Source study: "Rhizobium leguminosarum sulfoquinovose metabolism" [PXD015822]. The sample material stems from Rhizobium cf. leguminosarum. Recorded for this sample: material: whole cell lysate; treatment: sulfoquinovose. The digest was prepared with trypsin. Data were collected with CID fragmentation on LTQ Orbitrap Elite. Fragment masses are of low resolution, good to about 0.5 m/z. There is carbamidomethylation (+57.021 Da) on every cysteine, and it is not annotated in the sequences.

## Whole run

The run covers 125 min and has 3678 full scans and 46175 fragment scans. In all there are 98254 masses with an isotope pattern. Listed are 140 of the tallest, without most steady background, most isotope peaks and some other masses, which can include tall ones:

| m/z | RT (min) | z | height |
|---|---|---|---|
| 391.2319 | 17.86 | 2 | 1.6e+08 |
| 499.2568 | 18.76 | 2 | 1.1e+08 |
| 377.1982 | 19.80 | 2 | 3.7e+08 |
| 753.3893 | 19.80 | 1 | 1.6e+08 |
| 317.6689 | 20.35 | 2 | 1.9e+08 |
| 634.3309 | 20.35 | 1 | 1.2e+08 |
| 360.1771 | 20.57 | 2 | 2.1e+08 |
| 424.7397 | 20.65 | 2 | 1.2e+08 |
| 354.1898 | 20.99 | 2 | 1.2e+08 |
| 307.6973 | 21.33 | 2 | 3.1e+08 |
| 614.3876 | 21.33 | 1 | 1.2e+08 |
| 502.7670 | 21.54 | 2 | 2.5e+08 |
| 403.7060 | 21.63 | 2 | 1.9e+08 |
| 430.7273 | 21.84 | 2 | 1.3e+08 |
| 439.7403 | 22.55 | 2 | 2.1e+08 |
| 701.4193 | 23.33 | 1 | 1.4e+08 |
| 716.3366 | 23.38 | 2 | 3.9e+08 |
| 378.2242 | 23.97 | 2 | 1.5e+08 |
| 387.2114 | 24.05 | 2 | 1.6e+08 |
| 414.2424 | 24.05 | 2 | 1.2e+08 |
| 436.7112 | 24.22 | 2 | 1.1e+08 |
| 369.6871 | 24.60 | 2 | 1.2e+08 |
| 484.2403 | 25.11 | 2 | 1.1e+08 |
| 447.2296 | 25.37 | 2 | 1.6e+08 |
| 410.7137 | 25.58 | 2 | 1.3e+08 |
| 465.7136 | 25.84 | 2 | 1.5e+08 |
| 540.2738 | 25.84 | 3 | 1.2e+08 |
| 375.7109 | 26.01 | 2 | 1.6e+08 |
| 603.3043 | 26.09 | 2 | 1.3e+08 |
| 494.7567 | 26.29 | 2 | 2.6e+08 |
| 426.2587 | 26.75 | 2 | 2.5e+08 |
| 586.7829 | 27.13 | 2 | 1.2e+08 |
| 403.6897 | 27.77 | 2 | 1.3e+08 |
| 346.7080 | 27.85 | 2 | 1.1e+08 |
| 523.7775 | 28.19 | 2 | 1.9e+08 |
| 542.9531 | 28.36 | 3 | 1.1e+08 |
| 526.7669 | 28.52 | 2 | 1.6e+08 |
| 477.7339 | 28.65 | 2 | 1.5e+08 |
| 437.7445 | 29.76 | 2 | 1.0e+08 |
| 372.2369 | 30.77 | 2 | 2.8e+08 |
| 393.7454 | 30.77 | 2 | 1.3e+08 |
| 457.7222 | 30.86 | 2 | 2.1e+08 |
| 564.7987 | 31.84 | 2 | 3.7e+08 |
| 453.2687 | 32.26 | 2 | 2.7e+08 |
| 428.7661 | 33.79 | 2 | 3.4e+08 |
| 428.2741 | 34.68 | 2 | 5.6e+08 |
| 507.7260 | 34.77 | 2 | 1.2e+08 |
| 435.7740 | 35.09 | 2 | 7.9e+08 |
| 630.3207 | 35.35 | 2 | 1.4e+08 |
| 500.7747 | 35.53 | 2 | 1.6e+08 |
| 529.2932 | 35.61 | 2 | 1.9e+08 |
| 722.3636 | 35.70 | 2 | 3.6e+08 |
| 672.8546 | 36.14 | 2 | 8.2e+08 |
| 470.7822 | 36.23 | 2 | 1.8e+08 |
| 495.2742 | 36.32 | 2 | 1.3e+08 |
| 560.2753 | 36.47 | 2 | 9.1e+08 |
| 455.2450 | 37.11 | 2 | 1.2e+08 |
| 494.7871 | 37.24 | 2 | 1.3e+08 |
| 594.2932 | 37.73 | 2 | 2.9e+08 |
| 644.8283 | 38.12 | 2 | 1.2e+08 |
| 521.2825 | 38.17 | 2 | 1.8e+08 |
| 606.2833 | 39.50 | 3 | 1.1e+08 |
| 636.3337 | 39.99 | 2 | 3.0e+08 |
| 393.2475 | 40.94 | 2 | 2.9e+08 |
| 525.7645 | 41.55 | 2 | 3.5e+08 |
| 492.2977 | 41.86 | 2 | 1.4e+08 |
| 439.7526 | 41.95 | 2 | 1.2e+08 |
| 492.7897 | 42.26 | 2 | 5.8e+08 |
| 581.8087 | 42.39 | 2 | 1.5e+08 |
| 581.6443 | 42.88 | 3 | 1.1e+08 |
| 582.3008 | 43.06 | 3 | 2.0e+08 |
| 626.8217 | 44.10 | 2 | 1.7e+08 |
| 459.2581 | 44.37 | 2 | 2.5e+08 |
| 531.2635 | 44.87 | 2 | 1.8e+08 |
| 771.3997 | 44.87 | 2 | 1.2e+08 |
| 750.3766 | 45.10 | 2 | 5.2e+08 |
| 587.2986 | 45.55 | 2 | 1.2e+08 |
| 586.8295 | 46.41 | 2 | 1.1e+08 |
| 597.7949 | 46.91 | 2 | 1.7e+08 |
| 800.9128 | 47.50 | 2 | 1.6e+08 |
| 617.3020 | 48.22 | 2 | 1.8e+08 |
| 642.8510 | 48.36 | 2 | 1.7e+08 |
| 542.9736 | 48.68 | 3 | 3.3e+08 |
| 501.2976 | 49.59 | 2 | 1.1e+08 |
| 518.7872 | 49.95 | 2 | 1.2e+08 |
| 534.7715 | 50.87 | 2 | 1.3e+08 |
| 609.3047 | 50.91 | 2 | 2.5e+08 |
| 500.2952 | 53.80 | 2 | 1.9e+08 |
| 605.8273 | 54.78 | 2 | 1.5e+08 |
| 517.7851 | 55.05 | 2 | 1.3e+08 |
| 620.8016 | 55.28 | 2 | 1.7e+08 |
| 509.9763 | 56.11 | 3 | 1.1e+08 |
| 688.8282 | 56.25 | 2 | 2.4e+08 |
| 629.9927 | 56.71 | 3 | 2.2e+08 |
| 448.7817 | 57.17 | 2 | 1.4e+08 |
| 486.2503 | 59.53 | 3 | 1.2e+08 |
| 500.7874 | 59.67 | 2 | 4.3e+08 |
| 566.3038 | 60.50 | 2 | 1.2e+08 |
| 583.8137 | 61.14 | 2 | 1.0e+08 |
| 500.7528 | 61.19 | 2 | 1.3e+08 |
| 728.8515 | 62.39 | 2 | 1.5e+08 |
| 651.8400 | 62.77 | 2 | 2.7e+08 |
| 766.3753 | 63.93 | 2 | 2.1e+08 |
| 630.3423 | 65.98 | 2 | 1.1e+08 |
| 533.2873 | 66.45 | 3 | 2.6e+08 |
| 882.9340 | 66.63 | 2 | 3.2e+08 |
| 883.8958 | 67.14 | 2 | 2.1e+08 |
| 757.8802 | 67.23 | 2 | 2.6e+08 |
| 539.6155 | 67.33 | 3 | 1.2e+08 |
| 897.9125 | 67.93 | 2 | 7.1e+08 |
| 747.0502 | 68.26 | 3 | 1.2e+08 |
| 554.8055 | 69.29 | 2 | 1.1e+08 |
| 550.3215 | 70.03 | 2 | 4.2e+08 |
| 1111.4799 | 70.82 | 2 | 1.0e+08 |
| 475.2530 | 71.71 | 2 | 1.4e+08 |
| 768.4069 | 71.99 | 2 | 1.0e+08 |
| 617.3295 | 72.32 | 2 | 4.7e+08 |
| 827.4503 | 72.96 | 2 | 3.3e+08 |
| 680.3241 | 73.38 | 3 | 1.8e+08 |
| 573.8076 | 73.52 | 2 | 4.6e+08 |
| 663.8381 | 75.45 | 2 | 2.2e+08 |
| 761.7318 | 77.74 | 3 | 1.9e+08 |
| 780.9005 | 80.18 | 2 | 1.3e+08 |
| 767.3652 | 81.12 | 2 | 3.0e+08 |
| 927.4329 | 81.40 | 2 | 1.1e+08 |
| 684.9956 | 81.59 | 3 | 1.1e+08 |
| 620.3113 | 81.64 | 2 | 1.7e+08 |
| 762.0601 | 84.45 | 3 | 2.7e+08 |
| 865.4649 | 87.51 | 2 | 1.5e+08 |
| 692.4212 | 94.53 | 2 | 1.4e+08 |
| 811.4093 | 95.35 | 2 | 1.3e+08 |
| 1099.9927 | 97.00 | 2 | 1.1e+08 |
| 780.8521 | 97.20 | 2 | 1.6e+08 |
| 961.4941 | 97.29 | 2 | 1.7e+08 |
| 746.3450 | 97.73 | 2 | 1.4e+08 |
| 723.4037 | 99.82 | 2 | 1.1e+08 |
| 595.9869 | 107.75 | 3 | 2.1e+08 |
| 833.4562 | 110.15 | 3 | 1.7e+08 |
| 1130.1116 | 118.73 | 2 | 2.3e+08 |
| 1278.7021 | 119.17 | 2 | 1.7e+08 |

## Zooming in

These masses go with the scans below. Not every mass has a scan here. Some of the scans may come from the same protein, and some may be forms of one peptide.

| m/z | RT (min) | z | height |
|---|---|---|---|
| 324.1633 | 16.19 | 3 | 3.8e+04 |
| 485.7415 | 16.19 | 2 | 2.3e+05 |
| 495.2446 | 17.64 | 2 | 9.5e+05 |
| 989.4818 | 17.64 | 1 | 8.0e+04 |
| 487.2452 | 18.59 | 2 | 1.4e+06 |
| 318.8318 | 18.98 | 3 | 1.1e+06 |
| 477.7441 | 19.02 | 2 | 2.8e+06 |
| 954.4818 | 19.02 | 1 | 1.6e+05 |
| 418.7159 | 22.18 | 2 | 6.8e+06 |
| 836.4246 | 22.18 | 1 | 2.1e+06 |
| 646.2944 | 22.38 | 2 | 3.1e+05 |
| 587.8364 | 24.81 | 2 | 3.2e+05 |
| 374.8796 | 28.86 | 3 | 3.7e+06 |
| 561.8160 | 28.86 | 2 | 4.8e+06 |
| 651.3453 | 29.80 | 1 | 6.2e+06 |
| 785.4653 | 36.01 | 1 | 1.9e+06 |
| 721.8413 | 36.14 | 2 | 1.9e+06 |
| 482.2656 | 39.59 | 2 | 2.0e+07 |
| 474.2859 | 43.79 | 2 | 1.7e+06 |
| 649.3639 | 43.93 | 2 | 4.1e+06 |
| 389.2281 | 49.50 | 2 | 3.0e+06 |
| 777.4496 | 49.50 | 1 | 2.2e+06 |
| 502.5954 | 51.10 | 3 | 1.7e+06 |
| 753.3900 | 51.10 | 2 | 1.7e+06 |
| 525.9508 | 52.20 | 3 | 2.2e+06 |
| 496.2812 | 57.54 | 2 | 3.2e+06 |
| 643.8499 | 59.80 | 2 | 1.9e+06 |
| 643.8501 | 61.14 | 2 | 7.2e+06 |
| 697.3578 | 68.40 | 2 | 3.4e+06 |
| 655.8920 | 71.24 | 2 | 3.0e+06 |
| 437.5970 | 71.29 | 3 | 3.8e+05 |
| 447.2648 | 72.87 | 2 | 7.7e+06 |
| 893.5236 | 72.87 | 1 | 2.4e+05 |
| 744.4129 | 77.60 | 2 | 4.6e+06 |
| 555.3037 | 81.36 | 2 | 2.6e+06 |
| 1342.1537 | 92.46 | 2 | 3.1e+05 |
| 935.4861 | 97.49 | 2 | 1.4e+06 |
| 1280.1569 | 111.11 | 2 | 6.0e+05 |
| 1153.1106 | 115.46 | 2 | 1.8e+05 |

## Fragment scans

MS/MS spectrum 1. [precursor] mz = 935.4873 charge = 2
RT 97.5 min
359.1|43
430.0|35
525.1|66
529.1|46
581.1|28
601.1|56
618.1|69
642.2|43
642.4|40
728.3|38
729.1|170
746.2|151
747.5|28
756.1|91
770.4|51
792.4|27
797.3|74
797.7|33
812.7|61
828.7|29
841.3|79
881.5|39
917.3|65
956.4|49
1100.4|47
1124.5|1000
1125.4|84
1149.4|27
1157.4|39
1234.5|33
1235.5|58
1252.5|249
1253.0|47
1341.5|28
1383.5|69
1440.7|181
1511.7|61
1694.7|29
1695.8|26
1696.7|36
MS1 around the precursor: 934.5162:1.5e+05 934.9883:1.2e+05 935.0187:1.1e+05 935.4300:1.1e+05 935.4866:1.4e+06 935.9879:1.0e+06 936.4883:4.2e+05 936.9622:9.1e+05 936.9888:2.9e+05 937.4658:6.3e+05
Fragment matches: 1124.5 = y12 | 1252.5 = y13 | 1440.7 = y15 or b15 | 729.1 = b7-NH3 | 746.2 = b7 | 756.1 = y16++ | 1125.4 = y12 isotope | 841.3 = y9 | 618.1 = b6 | 1383.5 = y14 | 812.7 = y17++ | 1235.5 = y13-NH3 | 601.1 = b6-NH3 | 770.4 = y8 | 956.4 = y10 | 1100.4 = b11 | 529.1 = y5 | 642.2 = y6 | 1157.4 = b12 | 728.3 = b7-H2O | 1234.5 = y13-H2O | 1341.5 = b14
Top candidate: MNLAGMQPADAGAIVAALR (prob. 99%)

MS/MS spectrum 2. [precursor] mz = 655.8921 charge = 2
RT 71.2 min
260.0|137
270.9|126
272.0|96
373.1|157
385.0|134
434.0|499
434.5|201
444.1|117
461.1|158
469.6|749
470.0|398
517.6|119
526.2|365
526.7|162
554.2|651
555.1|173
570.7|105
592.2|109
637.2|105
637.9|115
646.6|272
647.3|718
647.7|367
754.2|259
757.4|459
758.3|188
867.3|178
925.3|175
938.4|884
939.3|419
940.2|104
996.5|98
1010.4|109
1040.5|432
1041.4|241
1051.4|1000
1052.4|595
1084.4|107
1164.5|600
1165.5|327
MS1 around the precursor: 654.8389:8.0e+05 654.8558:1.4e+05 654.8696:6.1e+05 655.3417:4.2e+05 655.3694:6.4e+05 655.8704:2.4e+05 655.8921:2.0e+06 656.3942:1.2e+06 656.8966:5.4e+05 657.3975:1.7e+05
Fragment matches: 1051.4 = b10 | 938.4 = b9 | 469.6 = b9++ | 554.2 = b5 | 1164.5 = b11 | 1052.4 = b10 isotope | 434.0 = b8++ | 757.4 = y7 | 1040.5 = y10 | 939.3 = b9 isotope | 526.2 = a5 or b10++ | 1165.5 = b11 isotope | 646.6 = parent-H2O++ | 754.2 = b7 | 1041.4 = y10 isotope | 758.3 = y7 isotope | 867.3 = b8 | 555.1 = b5 isotope | 373.1 = y3 | 260.0 = y2 | 270.9 = b2 | 444.1 = y4
Top candidate: NRPADSLLALIK (prob. 99%)

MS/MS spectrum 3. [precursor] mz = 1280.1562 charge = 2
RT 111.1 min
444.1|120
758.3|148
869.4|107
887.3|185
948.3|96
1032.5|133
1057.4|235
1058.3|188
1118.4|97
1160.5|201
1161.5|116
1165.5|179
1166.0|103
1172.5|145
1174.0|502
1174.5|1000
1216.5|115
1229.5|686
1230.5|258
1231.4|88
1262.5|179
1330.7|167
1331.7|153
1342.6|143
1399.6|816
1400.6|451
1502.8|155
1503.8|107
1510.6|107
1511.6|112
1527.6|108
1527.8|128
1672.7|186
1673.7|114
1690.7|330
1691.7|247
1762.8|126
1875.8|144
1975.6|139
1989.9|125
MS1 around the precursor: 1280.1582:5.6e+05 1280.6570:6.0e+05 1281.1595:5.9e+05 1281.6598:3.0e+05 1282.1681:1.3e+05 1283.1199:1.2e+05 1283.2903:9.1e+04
Fragment matches: 1174.5 = y22++ | 1399.6 = y14 | 1229.5 = y12 | 1400.6 = y14 isotope | 1690.7 = y16 | 1230.5 = y12 isotope | 1691.7 = y16 isotope | 1057.4 = y10 | 1160.5 = b10 | 1058.3 = y10 isotope | 1672.7 = b16 or y16-H2O | 887.3 = y8 | 1330.7 = b12 | 1502.8 = b14 | 1331.7 = b12 isotope | 758.3 = y7 | 1172.5 = y11 | 1342.6 = y13 | 1032.5 = b9 | 1527.8 = y15 | 1989.9 = y19 | 444.1 = y4 | 1161.5 = b10 isotope | 1511.6 = y15-NH3 isotope | 869.4 = b8 or y8-H2O | 1503.8 = b14 isotope | 1510.6 = y15-NH3
Top candidate: LVPFIDLAYQGLGDGLEQDAAPTR (prob. 99%)

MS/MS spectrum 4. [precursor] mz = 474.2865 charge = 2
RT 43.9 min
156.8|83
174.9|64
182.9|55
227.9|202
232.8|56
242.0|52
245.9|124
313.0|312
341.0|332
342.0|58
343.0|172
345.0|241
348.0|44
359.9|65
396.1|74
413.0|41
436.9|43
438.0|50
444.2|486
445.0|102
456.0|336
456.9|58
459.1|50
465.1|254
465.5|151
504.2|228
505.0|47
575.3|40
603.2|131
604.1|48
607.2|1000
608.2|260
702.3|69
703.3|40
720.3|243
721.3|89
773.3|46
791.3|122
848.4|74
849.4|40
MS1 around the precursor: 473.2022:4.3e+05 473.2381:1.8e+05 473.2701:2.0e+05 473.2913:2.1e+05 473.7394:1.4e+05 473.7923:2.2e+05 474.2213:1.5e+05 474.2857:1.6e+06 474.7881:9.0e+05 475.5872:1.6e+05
Fragment matches: 607.2 = y5 | 444.2 = y4 | 341.0 = b4 | 608.2 = y5 isotope | 465.1 = parent-H2O++ | 720.3 = y6 | 345.0 = y3 | 504.2 = b5 | 227.9 = b3 | 603.2 = b6 | 245.9 = y2 | 791.3 = y7 | 445.0 = y4 isotope | 721.3 = y6 isotope | 156.8 = b2 | 848.4 = y8 | 396.1 = y7++ | 702.3 = b7 | 174.9 = y1 | 604.1 = b6 isotope | 505.0 = b5 isotope | 773.3 = b8 | 849.4 = y8 isotope | 575.3 = a6
Top candidate: VGALYVVAR (prob. 99%)

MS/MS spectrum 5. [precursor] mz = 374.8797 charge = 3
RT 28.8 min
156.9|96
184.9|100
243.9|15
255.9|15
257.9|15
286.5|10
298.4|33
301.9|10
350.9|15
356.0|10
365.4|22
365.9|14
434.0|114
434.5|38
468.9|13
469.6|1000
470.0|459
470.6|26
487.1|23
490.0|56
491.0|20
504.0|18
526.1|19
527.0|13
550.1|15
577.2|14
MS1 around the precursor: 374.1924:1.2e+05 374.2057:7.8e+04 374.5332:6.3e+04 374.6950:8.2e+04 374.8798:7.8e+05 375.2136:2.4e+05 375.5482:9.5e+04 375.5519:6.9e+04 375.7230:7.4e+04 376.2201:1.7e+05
Fragment matches: 469.6 = y9++ | 434.0 = y8++ | 184.9 = b2 | 156.9 = a2 or b4++ | 298.4 = y5++
Top candidate: ALAGVDVHVNK (prob. 99%)

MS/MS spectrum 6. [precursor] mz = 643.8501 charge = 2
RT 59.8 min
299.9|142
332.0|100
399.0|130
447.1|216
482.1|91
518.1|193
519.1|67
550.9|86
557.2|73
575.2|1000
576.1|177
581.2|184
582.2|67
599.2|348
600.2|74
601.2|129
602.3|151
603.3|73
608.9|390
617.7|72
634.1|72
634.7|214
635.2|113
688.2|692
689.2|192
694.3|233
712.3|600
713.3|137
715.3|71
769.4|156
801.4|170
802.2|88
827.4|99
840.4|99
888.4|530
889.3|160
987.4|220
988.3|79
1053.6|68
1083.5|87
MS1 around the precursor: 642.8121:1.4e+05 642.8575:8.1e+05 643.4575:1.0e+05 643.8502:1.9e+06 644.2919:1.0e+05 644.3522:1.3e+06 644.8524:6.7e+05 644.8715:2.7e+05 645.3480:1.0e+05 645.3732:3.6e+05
Fragment matches: 575.2 = y7 | 688.2 = y8 | 712.3 = b7 | 888.4 = y10 | 599.2 = b6 | 694.3 = b7-H2O | 987.4 = y11 | 447.1 = y5 | 634.7 = parent-H2O++ | 518.1 = y6 | 689.2 = y8 isotope | 581.2 = b6-H2O | 576.1 = y7 isotope | 801.4 = y9 | 889.3 = y10 isotope | 769.4 = b8 | 299.9 = b3 | 713.3 = b7 isotope | 399.0 = b4 | 332.0 = y4 | 840.4 = b9 | 802.2 = y9 isotope | 1083.5 = b12 | 550.9 = y12++ | 988.3 = y11 isotope | 600.2 = b6 isotope | 557.2 = y7-H2O | 519.1 = y6 isotope
Top candidate: GEIVSLIGAN(deam)GAGK (prob. 95%)

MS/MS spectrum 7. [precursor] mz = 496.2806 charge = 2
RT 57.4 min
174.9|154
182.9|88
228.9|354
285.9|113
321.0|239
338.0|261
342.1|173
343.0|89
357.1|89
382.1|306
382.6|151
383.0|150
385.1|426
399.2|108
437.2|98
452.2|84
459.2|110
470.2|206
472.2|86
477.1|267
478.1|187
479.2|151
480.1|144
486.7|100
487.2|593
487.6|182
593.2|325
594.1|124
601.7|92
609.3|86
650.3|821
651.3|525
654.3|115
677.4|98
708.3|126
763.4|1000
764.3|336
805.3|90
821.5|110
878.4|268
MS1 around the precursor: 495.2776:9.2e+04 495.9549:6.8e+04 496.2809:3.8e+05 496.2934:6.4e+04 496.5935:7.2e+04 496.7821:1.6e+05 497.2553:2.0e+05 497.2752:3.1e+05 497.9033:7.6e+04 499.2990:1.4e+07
Fragment matches: 763.4 = y7 | 650.3 = y6 | 487.2 = parent-H2O++ | 228.9 = b2 | 764.3 = y7 isotope | 593.2 = y5 | 382.1 = y7++ | 878.4 = y8 | 477.1 = y4-NH3 | 338.0 = y2 | 470.2 = a5 | 342.1 = b3 | 174.9 = y1 | 594.1 = y5 isotope | 654.3 = b7 | 399.2 = b4 | 437.2 = y3
Top candidate: IDLGVGVYR (prob. 99%)

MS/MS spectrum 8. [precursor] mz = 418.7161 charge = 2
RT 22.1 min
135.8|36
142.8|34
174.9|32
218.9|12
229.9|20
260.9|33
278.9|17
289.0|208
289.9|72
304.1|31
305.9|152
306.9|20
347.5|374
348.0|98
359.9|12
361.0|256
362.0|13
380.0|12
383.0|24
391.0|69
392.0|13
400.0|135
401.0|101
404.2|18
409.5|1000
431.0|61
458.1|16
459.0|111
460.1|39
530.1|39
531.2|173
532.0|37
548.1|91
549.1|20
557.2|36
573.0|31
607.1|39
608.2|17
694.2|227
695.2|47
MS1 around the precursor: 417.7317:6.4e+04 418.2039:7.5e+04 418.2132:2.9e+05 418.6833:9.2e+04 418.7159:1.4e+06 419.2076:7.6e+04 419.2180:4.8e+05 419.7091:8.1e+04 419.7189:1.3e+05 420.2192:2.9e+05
Fragment matches: 409.5 = parent-H2O++ | 347.5 = y6++ | 694.2 = y6 | 289.0 = y3 | 531.2 = y5 | 305.9 = b3 | 400.0 = y4-H2O | 548.1 = b5 | 391.0 = a4 | 695.2 = y6 isotope | 530.1 = b5-H2O | 532.0 = y5 isotope | 135.8 = immonium Y | 142.8 = b2 | 174.9 = y1 | 383.0 = y7++ | 549.1 = b5 isotope
Top candidate: AAYLEGGR (prob. 95%)

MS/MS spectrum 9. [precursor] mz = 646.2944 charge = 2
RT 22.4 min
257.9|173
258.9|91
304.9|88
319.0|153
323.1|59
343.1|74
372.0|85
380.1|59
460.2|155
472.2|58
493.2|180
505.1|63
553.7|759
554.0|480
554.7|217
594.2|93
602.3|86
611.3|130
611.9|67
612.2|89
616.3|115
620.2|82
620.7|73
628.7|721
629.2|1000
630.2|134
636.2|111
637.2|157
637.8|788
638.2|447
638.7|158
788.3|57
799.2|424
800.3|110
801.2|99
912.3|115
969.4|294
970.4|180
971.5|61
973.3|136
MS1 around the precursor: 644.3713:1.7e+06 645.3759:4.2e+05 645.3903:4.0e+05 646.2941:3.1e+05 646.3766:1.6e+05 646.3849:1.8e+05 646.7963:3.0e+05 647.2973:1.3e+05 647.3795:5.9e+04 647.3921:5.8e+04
Fragment matches: 553.7 = y10++ | 799.2 = y7 | 969.4 = y9 | 493.2 = b5 | 970.4 = y9 isotope | 637.2 = parent-H2O++ | 319.0 = y3 | 973.3 = b9 | 912.3 = y8 | 636.2 = y6 | 800.3 = y7 isotope | 505.1 = y5 | 380.1 = b4 | 323.1 = b3
Top candidate: ANHGIYMADSGR (prob. 99%)

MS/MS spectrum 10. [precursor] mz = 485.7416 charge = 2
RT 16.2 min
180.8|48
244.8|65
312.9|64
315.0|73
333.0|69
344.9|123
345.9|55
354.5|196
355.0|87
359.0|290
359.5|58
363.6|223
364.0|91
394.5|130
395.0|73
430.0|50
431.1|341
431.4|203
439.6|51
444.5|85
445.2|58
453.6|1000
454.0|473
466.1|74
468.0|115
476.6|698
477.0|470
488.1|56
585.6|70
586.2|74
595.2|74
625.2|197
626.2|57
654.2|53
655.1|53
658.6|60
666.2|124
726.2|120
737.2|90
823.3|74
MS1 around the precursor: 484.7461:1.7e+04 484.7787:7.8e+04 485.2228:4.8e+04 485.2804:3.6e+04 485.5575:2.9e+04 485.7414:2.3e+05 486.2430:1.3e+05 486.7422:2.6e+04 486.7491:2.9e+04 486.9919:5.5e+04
Fragment matches: 476.6 = parent-H2O++ | 359.0 = y3 | 363.6 = y6++ | 625.2 = y5 | 726.2 = y6 | 823.3 = y7 | 312.9 = y5++ | 626.2 = y5 isotope | 488.1 = y4
Top candidate: M(ox)PTHEIAR (prob. 98%)

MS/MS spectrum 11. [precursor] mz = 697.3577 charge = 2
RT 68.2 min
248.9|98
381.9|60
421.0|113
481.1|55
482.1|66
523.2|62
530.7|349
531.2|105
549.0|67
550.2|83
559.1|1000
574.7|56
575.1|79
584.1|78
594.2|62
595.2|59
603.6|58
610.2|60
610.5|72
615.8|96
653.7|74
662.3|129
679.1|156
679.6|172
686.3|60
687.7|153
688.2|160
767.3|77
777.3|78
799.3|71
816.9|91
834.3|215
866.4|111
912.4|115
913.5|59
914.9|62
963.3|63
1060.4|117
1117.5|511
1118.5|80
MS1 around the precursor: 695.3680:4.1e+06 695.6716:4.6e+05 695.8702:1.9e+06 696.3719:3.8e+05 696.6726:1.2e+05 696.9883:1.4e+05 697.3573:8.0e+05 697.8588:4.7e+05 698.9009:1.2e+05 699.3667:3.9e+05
Fragment matches: 559.1 = y10++ | 1117.5 = y10 | 530.7 = y9++ | 834.3 = y7 | 688.2 = parent-H2O++ | 662.3 = y5 | 1060.4 = y9 | 421.0 = y3 | 531.2 = y4-H2O | 615.8 = y11++ | 550.2 = y10-H2O++ | 1118.5 = y10 isotope | 777.3 = y6 | 482.1 = y8++ | 963.3 = y8
Top candidate: YLGPEGDLQFVR (prob. 99%)

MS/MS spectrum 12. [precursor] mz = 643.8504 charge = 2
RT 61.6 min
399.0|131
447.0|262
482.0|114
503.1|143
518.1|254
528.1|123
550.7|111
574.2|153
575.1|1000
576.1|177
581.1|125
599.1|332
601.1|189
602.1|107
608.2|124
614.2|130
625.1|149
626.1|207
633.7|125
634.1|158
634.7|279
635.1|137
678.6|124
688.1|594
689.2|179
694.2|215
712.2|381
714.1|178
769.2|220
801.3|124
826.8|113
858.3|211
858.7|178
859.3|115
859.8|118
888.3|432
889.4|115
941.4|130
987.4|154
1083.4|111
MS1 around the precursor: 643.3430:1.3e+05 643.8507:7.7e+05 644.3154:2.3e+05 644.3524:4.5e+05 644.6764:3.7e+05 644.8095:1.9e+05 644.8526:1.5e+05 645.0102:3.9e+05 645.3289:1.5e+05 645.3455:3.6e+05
Same precursor as scan 6, but 2 min later. Shared peaks include that scan's y5, y6, y7, y8, y9, y10, y11 and y12++.
Fragment matches: 575.1 = y7 | 688.1 = y8 | 888.3 = y10 | 712.2 = b7 | 599.1 = b6 | 634.7 = parent-H2O++ | 447.0 = y5 | 518.1 = y6 | 769.2 = b8 | 694.2 = b7-H2O | 689.2 = y8 isotope | 576.1 = y7 isotope | 987.4 = y11 | 399.0 = b4 | 581.1 = b6-H2O | 801.3 = y9 | 889.4 = y10 isotope | 550.7 = y12++ | 1083.4 = b12
Top candidate: GEIVSLIGAN(deam)GAGK (prob. 90%)

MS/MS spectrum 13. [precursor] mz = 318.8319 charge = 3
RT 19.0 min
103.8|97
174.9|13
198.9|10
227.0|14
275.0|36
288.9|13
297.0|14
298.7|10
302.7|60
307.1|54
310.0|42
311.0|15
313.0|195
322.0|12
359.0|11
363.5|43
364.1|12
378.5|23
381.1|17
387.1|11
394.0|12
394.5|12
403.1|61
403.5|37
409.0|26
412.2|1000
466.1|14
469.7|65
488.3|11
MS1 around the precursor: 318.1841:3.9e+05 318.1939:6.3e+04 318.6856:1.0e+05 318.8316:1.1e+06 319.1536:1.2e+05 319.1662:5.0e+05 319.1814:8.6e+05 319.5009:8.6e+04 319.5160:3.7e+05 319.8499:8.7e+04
Fragment matches: 412.2 = y7++ | 103.8 = immonium M
Top candidate: MPTHEIAR (prob. 99%)

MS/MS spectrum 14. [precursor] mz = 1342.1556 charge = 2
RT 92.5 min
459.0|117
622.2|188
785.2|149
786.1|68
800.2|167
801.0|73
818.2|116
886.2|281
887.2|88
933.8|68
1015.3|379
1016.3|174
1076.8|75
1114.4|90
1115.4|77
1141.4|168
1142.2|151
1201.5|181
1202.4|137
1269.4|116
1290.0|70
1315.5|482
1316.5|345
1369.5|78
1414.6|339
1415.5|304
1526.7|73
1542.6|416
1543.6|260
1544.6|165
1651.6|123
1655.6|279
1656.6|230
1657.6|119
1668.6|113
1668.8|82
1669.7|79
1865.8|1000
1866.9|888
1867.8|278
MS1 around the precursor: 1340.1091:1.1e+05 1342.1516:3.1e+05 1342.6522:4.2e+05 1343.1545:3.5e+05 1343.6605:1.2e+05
Fragment matches: 1865.8 = y16 | 1866.9 = y16 isotope | 1315.5 = y11 | 1542.6 = y13 | 1015.3 = y8 | 1316.5 = y11 isotope | 1414.6 = y12 | 1415.5 = y12 isotope | 886.2 = y7 | 1655.6 = y14 | 1543.6 = y13 isotope | 1656.6 = y14 isotope | 622.2 = y5 | 1201.5 = y10 | 1016.3 = y8 isotope | 1141.4 = b11 | 800.2 = b8-H2O | 785.2 = y6 | 1202.4 = y10 isotope | 1651.6 = b16-NH3 | 459.0 = y4 | 818.2 = b8 | 1269.4 = b12 | 1668.6 = b16 | 1114.4 = y9 | 1115.4 = y9 isotope | 1076.8 = y19++ | 933.8 = y16++ | 786.1 = y6 isotope
Top candidate: GDEVMTGQPLLQVNSVETYYGNIR (prob. 99%)

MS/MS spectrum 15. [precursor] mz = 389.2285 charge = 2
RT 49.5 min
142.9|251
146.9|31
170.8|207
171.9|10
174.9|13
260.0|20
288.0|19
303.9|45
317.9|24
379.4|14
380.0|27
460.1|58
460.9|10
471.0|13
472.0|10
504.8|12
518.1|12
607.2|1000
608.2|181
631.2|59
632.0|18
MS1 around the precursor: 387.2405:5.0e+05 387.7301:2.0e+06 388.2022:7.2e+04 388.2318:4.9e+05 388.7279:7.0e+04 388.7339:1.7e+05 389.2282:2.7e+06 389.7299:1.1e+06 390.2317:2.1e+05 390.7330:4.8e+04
Fragment matches: 607.2 = y5 | 142.9 = a2 | 170.8 = b2 | 608.2 = y5 isotope | 631.2 = b6 | 460.1 = y4 | 303.9 = y5++ | 146.9 = y1 | 380.0 = parent-H2O++ | 317.9 = b3 | 260.0 = y2 | 632.0 = b6 isotope | 518.1 = b5 | 460.9 = y4 isotope
Top candidate: GIFEAIK (prob. 95%)

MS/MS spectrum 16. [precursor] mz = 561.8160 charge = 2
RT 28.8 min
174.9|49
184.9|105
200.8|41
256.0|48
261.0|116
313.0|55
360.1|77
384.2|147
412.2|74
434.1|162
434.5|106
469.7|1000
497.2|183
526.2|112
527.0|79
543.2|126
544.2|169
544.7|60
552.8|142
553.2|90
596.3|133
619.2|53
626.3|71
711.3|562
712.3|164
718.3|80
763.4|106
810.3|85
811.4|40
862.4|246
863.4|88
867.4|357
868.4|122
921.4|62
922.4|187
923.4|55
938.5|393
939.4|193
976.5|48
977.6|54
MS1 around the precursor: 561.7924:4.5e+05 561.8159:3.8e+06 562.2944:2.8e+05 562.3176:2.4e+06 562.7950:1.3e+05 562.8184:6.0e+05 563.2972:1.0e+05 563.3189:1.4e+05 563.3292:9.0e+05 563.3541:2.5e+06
The same neutral mass as scan 5, in a different charge state and at about the same time. Recurring here: scan 5's b2, y8++ and y9++.
Fragment matches: 469.7 = y9++ | 711.3 = y6 | 938.5 = y9 | 867.4 = y8 | 862.4 = b9 | 939.4 = y9 isotope | 497.2 = y4 | 712.3 = y6 isotope | 434.1 = y8++ | 384.2 = a5 | 552.8 = parent-H2O++ | 596.3 = y5 | 868.4 = y8 isotope | 261.0 = y2 | 526.2 = y10++ | 763.4 = b8 | 184.9 = b2 | 863.4 = b9 isotope | 810.3 = y7 | 360.1 = y3 | 412.2 = b5 | 626.3 = b7 | 921.4 = y9-NH3 | 313.0 = b4 | 256.0 = b3 | 976.5 = b10 | 811.4 = y7 isotope
Top candidate: ALAGVDVHVNK (prob. 99%)

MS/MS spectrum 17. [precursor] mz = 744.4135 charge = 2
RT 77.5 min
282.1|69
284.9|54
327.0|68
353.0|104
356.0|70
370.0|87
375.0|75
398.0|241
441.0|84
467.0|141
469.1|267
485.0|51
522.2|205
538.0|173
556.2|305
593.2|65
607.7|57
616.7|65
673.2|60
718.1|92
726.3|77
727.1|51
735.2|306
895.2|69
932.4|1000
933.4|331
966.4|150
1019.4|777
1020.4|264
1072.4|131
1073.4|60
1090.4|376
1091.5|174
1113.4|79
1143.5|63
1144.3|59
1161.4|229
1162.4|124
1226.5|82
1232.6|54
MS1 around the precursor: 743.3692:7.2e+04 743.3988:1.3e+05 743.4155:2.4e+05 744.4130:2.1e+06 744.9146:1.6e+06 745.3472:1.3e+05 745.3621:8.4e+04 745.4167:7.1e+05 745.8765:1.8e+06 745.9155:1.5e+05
Fragment matches: 932.4 = y8 | 1019.4 = y9 | 1090.4 = y10 | 933.4 = y8 isotope | 735.2 = parent-H2O++ | 556.2 = b7 | 469.1 = b6 | 1020.4 = y9 isotope | 398.0 = b5 | 1161.4 = y11 | 522.2 = y4 | 1091.5 = y10 isotope | 538.0 = b7-H2O | 966.4 = b11 | 467.0 = y8++ | 1072.4 = y10-H2O | 1162.4 = y11 isotope | 370.0 = a5 | 441.0 = a6 | 1226.5 = b13 | 1113.4 = b12 | 375.0 = y3 | 895.2 = b10 | 327.0 = b4 | 616.7 = y12++ | 593.2 = y5 | 1143.5 = y11-H2O | 673.2 = y13++ | 607.7 = y12-H2O++ | 1232.6 = y12
Top candidate: AALAAASPELAFISR (prob. 99%)

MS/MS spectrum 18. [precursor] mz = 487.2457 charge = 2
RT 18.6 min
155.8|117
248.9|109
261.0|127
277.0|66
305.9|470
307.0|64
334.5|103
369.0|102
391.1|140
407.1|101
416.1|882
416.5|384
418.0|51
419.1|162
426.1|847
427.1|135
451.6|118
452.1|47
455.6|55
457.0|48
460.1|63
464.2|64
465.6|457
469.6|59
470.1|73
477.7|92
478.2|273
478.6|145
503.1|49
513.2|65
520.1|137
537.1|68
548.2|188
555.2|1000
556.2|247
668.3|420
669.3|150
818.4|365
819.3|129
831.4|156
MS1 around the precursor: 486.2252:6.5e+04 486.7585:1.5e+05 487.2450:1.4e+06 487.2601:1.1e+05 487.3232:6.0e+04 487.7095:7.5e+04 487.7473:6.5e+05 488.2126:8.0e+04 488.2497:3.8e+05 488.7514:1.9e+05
Compared with scan 8, this peptide measures about 137.06 Da heavier. Recurring here: scan 8's b3 and b5. Moved by the same mass, divided by the ion's charge: scan 8's y3 to 426.1 (y4 here), y5 to 668.3 (y6 here), y6 to 831.4 (y7 here), y6++ to 416.1 (y7++ here), y7++ to 451.6 (y8++ here).
Fragment matches: 555.2 = y5 | 416.1 = y7++ | 426.1 = y4 | 305.9 = b3 | 668.3 = y6 | 818.4 = b8 | 478.2 = parent-H2O++ | 556.2 = y5 isotope | 548.2 = b5 | 419.1 = b4 | 831.4 = y7 | 669.3 = y6 isotope | 391.1 = a4 | 427.1 = y4 isotope | 819.3 = b8 isotope | 451.6 = y8++ | 334.5 = y6++ | 369.0 = y3 | 407.1 = y7-H2O++ | 537.1 = y5-H2O
Top candidate: AAYLEGGRH (prob. 99%)

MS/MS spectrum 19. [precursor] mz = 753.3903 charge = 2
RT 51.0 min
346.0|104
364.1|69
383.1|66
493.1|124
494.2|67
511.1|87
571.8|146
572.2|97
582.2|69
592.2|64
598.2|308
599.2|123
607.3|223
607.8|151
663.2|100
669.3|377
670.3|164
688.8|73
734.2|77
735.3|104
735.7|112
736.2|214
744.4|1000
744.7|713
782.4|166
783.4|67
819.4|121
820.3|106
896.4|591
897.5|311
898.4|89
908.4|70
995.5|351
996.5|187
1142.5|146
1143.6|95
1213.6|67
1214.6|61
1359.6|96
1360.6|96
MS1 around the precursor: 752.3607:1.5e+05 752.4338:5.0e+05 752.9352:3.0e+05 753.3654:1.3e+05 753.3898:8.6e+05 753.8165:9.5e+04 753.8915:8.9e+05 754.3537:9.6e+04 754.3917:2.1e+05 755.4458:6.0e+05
Fragment matches: 744.4 = parent-H2O++ | 896.4 = y8 | 669.3 = y6 | 995.5 = y9 | 897.5 = y8 isotope | 598.2 = y5 | 607.3 = y11++ | 996.5 = y9 isotope | 782.4 = y7 | 670.3 = y6 isotope | 1142.5 = y10 | 571.8 = y10++ | 493.1 = b4-H2O | 599.2 = y5 isotope | 819.4 = b7-H2O | 346.0 = b3-H2O | 1360.6 = b12 isotope | 1359.6 = b12 | 1143.6 = y10 isotope | 511.1 = b4 or y4 | 688.8 = y12++ | 908.4 = b8 | 582.2 = a5 | 364.1 = b3 | 1213.6 = y11 | 783.4 = y7 isotope | 592.2 = b5-H2O | 1214.6 = y11 isotope
Top candidate: EYAFVNLASQHVK (prob. 99%)

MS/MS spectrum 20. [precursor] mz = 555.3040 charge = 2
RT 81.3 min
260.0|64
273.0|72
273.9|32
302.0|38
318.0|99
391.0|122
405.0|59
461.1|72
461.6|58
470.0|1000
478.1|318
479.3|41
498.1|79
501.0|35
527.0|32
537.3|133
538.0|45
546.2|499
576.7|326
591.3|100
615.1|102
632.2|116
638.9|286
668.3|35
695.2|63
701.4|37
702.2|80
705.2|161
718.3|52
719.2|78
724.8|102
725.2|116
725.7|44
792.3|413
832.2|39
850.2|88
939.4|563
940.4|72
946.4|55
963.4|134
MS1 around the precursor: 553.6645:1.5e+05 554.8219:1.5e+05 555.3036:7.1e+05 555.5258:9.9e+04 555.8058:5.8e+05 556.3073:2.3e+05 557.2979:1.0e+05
Fragment matches: 470.0 = y8++ | 939.4 = y8 | 546.2 = parent-H2O++ | 792.3 = y7 | 478.1 = y4 | 705.2 = y6 | 963.4 = b9 | 391.0 = y3 | 632.2 = b6 | 615.1 = b6-NH3 | 591.3 = y5 | 318.0 = b3 | 850.2 = b8 | 702.2 = b7-NH3 | 719.2 = b7 | 940.4 = y8 isotope | 260.0 = y2 | 405.0 = b4 | 946.4 = b9-NH3 | 479.3 = y4 isotope | 832.2 = b8-H2O | 501.0 = b5-H2O
Top candidate: GLFSNLSMLK (prob. 99%)

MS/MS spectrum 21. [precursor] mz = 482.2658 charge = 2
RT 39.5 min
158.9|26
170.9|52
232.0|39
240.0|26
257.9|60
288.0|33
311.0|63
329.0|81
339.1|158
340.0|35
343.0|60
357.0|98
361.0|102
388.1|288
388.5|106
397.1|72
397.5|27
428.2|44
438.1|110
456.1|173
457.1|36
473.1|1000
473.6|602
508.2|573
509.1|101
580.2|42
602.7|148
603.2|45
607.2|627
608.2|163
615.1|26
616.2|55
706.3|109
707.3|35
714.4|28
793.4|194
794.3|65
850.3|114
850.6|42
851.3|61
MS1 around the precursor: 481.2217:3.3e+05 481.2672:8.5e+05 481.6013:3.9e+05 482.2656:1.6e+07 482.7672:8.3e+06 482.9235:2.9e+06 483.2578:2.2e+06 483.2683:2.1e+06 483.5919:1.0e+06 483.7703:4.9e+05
Fragment matches: 473.1 = parent-H2O++ | 607.2 = y5 | 508.2 = y4 | 388.1 = y7-H2O++ | 793.4 = y7 | 456.1 = b5 | 608.2 = y5 isotope | 339.1 = b4-H2O | 850.3 = y8 | 438.1 = b5-H2O | 706.3 = y6 | 361.0 = y3 | 509.1 = y4 isotope | 357.0 = b4 | 329.0 = a4 | 397.1 = y7++ | 794.3 = y7 isotope | 257.9 = b3 | 343.0 = y3-H2O | 170.9 = b2 | 603.2 = b6 | 428.2 = a5 | 232.0 = y2 | 457.1 = b5 isotope | 707.3 = y6 isotope | 714.4 = b7-H2O | 240.0 = b3-H2O
Top candidate: IGSVVFEGR (prob. 99%)

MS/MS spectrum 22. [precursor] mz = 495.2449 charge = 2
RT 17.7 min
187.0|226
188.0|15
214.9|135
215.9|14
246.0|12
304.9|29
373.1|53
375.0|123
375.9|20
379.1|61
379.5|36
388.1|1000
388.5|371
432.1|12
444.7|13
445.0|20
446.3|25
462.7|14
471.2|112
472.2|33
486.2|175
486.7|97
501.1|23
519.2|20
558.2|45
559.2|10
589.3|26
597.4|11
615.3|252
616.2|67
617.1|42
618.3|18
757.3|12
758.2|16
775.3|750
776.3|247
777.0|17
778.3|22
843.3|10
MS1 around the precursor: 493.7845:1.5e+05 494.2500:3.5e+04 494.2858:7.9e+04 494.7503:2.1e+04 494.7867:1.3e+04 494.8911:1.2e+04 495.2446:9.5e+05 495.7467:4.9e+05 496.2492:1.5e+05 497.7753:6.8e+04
Fragment matches: 388.1 = y7++ | 775.3 = y7 | 615.3 = y6 | 776.3 = y7 isotope | 187.0 = a2 | 486.2 = parent-H2O++ | 214.9 = b2 | 375.0 = b3 | 471.2 = y4 | 616.2 = b6 | 379.1 = y7-H2O++ | 558.2 = y5 | 472.2 = y4 isotope | 501.1 = b5-H2O | 519.2 = b5 | 375.9 = b3 isotope | 432.1 = b4 | 559.2 = y5 isotope
Top candidate: TICGSPQAR (prob. 99%)

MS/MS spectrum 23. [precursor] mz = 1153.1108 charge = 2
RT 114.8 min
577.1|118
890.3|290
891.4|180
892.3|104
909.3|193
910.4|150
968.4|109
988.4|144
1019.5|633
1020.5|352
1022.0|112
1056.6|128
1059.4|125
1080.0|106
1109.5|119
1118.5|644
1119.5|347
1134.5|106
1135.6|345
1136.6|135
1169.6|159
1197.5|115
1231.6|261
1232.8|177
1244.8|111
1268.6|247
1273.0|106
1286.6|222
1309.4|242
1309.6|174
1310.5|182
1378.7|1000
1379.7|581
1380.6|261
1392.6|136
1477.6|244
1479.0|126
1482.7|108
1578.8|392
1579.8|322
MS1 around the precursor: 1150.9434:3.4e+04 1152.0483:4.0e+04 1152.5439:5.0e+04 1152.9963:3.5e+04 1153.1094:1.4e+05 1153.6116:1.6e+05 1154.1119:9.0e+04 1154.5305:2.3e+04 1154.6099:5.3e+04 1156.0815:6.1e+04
Fragment matches: 1378.7 = y12 | 1118.5 = y10 | 1019.5 = y9 | 1379.7 = y12 isotope | 1578.8 = y14 | 1020.5 = y9 isotope | 1119.5 = y10 isotope | 1579.8 = y14 isotope | 890.3 = y8 | 1231.6 = y11 | 1268.6 = b12-H2O | 1477.6 = y13 | 1286.6 = b12 | 909.3 = b9-H2O | 891.4 = y8 isotope | 1232.8 = y11 isotope | 1169.6 = b11-H2O | 1056.6 = b10-H2O
Top candidate: LNEAEGLTVFLVEQNAFAALR (prob. 90%)

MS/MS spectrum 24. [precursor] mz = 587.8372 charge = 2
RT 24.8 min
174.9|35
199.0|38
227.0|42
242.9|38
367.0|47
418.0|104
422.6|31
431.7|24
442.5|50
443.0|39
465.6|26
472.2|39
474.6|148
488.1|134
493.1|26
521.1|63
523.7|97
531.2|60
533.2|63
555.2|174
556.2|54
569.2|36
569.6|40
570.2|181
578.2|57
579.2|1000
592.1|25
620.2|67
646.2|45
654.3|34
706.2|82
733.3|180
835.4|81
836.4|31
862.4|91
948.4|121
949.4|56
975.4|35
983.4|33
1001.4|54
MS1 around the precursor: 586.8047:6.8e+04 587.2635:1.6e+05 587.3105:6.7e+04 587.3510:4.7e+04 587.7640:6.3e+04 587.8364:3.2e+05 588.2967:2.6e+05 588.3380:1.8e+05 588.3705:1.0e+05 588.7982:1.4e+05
Fragment matches: 579.2 = parent-H2O++ | 570.2 = b5 | 474.6 = y8++ | 948.4 = y8 | 418.0 = y7++ | 706.2 = y6 | 835.4 = y7 | 531.2 = y9++ | 949.4 = y8 isotope | 227.0 = b2 | 199.0 = a2 | 836.4 = y7 isotope
Top candidate: LLLETQDSKK (prob. 80%)

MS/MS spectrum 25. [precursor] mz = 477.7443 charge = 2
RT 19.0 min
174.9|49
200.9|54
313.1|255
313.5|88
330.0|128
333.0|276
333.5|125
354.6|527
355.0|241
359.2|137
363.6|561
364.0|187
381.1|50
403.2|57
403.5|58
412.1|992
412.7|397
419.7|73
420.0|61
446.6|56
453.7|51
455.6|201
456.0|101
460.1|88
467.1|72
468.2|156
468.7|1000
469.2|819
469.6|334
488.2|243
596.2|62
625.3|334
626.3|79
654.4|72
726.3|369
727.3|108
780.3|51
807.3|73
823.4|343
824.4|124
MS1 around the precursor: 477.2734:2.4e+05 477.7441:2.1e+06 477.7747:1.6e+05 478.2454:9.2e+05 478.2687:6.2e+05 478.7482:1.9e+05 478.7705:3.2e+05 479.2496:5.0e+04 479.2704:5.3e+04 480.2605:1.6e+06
Against scan 10, the neutral mass is about 15.99 Da lighter. Shared peaks include that scan's y3, y4, y5, y6, y6++ and y7.
Fragment matches: 468.7 = parent-H2O++ | 412.1 = y7++ | 363.6 = y6++ | 726.3 = y6 | 823.4 = y7 | 625.3 = y5 | 313.1 = y5++ or b3-NH3 | 488.2 = y4 | 359.2 = y3 | 330.0 = b3 | 824.4 = y7 isotope | 727.3 = y6 isotope | 626.3 = y5 isotope | 467.1 = b4 | 596.2 = b5 | 403.2 = y7-H2O++ | 200.9 = a2 | 780.3 = b7 | 174.9 = y1
Top candidate: MPTHEIAR (prob. 99%)

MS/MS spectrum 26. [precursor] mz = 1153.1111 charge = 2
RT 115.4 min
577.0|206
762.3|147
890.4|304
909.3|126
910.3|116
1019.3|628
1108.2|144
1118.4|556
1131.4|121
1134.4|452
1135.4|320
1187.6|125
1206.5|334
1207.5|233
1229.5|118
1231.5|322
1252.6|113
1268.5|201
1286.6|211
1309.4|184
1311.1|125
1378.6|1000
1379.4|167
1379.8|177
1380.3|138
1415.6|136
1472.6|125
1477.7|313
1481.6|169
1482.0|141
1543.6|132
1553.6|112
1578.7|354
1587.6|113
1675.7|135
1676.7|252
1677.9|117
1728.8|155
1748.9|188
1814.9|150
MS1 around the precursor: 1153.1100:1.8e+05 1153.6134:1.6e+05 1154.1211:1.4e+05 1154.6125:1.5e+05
The same precursor as scan 23. Shared peaks include scan 23's b12, y8, y9, y10, y11, y12, y13 and y14.
Fragment matches: 1378.6 = y12 | 1019.3 = y9 | 1118.4 = y10 | 1578.7 = y14 | 1231.5 = y11 | 1477.7 = y13 | 890.4 = y8 | 1286.6 = b12 | 1268.5 = b12-H2O | 1748.9 = y16 | 1728.8 = b16 | 762.3 = y7 | 1415.6 = b13 | 1543.6 = b14 | 909.3 = b9-H2O | 1187.6 = b11
Top candidate: LNEAEGLTVFLVEQNAFAALR (prob. 99%)

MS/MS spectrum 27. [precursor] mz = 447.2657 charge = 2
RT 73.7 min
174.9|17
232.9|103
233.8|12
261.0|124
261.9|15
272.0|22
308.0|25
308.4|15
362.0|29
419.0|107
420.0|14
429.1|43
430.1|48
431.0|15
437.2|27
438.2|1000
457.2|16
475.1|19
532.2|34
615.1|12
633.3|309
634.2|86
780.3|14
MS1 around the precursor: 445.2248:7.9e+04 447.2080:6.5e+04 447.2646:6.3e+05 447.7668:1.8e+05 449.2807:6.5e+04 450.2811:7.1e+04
Fragment matches: 438.2 = parent-H2O++ | 633.3 = y5 | 261.0 = b2 | 419.0 = y3 | 232.9 = a2 | 634.2 = y5 isotope | 532.2 = y4 | 362.0 = b3 | 308.0 = y5-H2O++ | 272.0 = y2 | 475.1 = b4 | 174.9 = y1 | 420.0 = y3 isotope
Top candidate: IFTLFPR (prob. 98%)

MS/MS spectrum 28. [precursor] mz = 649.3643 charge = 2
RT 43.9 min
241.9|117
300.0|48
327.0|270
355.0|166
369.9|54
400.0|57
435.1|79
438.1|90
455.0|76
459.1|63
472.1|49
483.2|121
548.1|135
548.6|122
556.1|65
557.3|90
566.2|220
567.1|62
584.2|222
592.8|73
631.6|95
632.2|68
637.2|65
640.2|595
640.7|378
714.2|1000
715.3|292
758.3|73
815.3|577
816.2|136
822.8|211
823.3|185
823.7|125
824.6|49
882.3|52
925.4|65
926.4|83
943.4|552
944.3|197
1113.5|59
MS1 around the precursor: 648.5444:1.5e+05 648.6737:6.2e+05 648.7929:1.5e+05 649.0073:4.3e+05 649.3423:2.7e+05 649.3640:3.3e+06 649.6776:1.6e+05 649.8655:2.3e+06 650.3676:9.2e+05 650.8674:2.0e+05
Fragment matches: 714.2 = y8 | 640.2 = parent-H2O++ | 815.3 = y9 | 943.4 = y10 | 715.3 = y8 isotope | 327.0 = a4 | 584.2 = b6 | 566.2 = b6-H2O | 944.3 = y10 isotope | 355.0 = b4 | 816.2 = y9 isotope | 548.1 = y12-H2O++ | 483.2 = b5 | 241.9 = b3 | 557.3 = y12++ | 926.4 = y10-NH3 | 455.0 = a5 | 592.8 = y13++ | 925.4 = y10-H2O | 556.1 = a6 | 1113.5 = y12 | 882.3 = b10 | 472.1 = y10++ | 300.0 = y7-H2O++
Top candidate: LAGIQTPGGSGALR (prob. 99%)

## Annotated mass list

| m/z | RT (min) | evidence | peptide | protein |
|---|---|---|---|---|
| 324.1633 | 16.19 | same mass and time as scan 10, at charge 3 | M(ox)PTHEIAR | braG |
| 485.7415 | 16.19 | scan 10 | M(ox)PTHEIAR | braG |
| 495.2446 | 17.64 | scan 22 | TICGSPQAR | braG |
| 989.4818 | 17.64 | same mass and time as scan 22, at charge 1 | TICGSPQAR | braG |
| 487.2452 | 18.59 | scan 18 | AAYLEGGRH | braG |
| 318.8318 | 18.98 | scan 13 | MPTHEIAR | braG |
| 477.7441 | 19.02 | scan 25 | MPTHEIAR | braG |
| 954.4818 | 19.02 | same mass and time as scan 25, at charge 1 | MPTHEIAR | braG |
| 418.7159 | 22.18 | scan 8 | AAYLEGGR | braG |
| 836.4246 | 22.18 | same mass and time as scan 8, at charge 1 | AAYLEGGR | braG |
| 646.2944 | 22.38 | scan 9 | ANHGIYMADSGR | Aspartate/tyrosine/aromatic aminotransferase (A0A7Y2W3J8) |
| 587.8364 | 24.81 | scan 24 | LLLETQDSKK (uncertain) | Aspartate/tyrosine/aromatic aminotransferase (A0A7Y2W3J8), if the peptide is right |
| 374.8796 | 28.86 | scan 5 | ALAGVDVHVNK | braG |
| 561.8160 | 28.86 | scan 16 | ALAGVDVHVNK | braG |
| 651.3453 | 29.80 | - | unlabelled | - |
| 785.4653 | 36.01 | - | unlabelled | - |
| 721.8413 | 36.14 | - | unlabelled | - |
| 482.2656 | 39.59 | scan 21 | IGSVVFEGR | a variant or close relative of braG |
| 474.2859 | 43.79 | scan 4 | VGALYVVAR | Aspartate/tyrosine/aromatic aminotransferase (A0A7Y2W3J8) |
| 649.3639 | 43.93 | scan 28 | LAGIQTPGGSGALR | Aspartate/tyrosine/aromatic aminotransferase (A0A7Y2W3J8) |
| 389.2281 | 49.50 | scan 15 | GIFEAIK | braG |
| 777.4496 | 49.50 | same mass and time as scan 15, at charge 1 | GIFEAIK | braG |
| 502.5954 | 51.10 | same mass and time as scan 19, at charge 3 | EYAFVNLASQHVK | Aspartate/tyrosine/aromatic aminotransferase (A0A7Y2W3J8) |
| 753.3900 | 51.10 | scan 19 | EYAFVNLASQHVK | Aspartate/tyrosine/aromatic aminotransferase (A0A7Y2W3J8) |
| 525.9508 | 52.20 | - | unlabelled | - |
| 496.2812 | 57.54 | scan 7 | IDLGVGVYR | Aspartate/tyrosine/aromatic aminotransferase (A0A7Y2W3J8) |
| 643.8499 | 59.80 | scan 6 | GEIVSLIGAN(deam)GAGK | braG |
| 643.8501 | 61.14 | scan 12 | GEIVSLIGAN(deam)GAGK | braG |
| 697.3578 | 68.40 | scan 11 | YLGPEGDLQFVR | Aspartate/tyrosine/aromatic aminotransferase (A0A7Y2W3J8) |
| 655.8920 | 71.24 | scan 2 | NRPADSLLALIK | Aspartate/tyrosine/aromatic aminotransferase (A0A7Y2W3J8) |
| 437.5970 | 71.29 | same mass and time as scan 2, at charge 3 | NRPADSLLALIK | Aspartate/tyrosine/aromatic aminotransferase (A0A7Y2W3J8) |
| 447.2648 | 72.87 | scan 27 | IFTLFPR | braG |
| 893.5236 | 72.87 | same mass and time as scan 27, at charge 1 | IFTLFPR | braG |
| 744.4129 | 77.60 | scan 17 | AALAAASPELAFISR | Aspartate/tyrosine/aromatic aminotransferase (A0A7Y2W3J8) |
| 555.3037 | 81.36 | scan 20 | GLFSNLSMLK | Aspartate/tyrosine/aromatic aminotransferase (A0A7Y2W3J8) |
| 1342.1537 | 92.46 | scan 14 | GDEVMTGQPLLQVNSVETYYGNIR | braG |
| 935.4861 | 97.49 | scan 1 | MNLAGMQPADAGAIVAALR | a variant or close relative of Aspartate/tyrosine/aromatic aminotransferase (A0A7Y2W3J8) |
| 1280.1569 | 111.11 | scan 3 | LVPFIDLAYQGLGDGLEQDAAPTR | Aspartate/tyrosine/aromatic aminotransferase (A0A7Y2W3J8) |
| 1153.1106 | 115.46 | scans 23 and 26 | LNEAEGLTVFLVEQNAFAALR | braG |

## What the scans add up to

- Scans 1, 2, 3, 4, 7, 9, 11, 17, 19, 20 and 28: 11 peptides of Aspartate/tyrosine/aromatic aminotransferase (HLI17_02775, A0A7Y2W3J8, Rhizobium laguerreae) or of its close relatives. Scan 24 may belong here too.
- Scans 5, 6, 8, 10, 12, 13, 14, 15, 16, 18, 21, 22, 23, 25, 26 and 27: 11 peptides of High-affinity branched-chain amino acid transport ATP-binding protein BraG (braG, A0A2Z4YDW3, Rhizobium leguminosarum) or of its close relatives.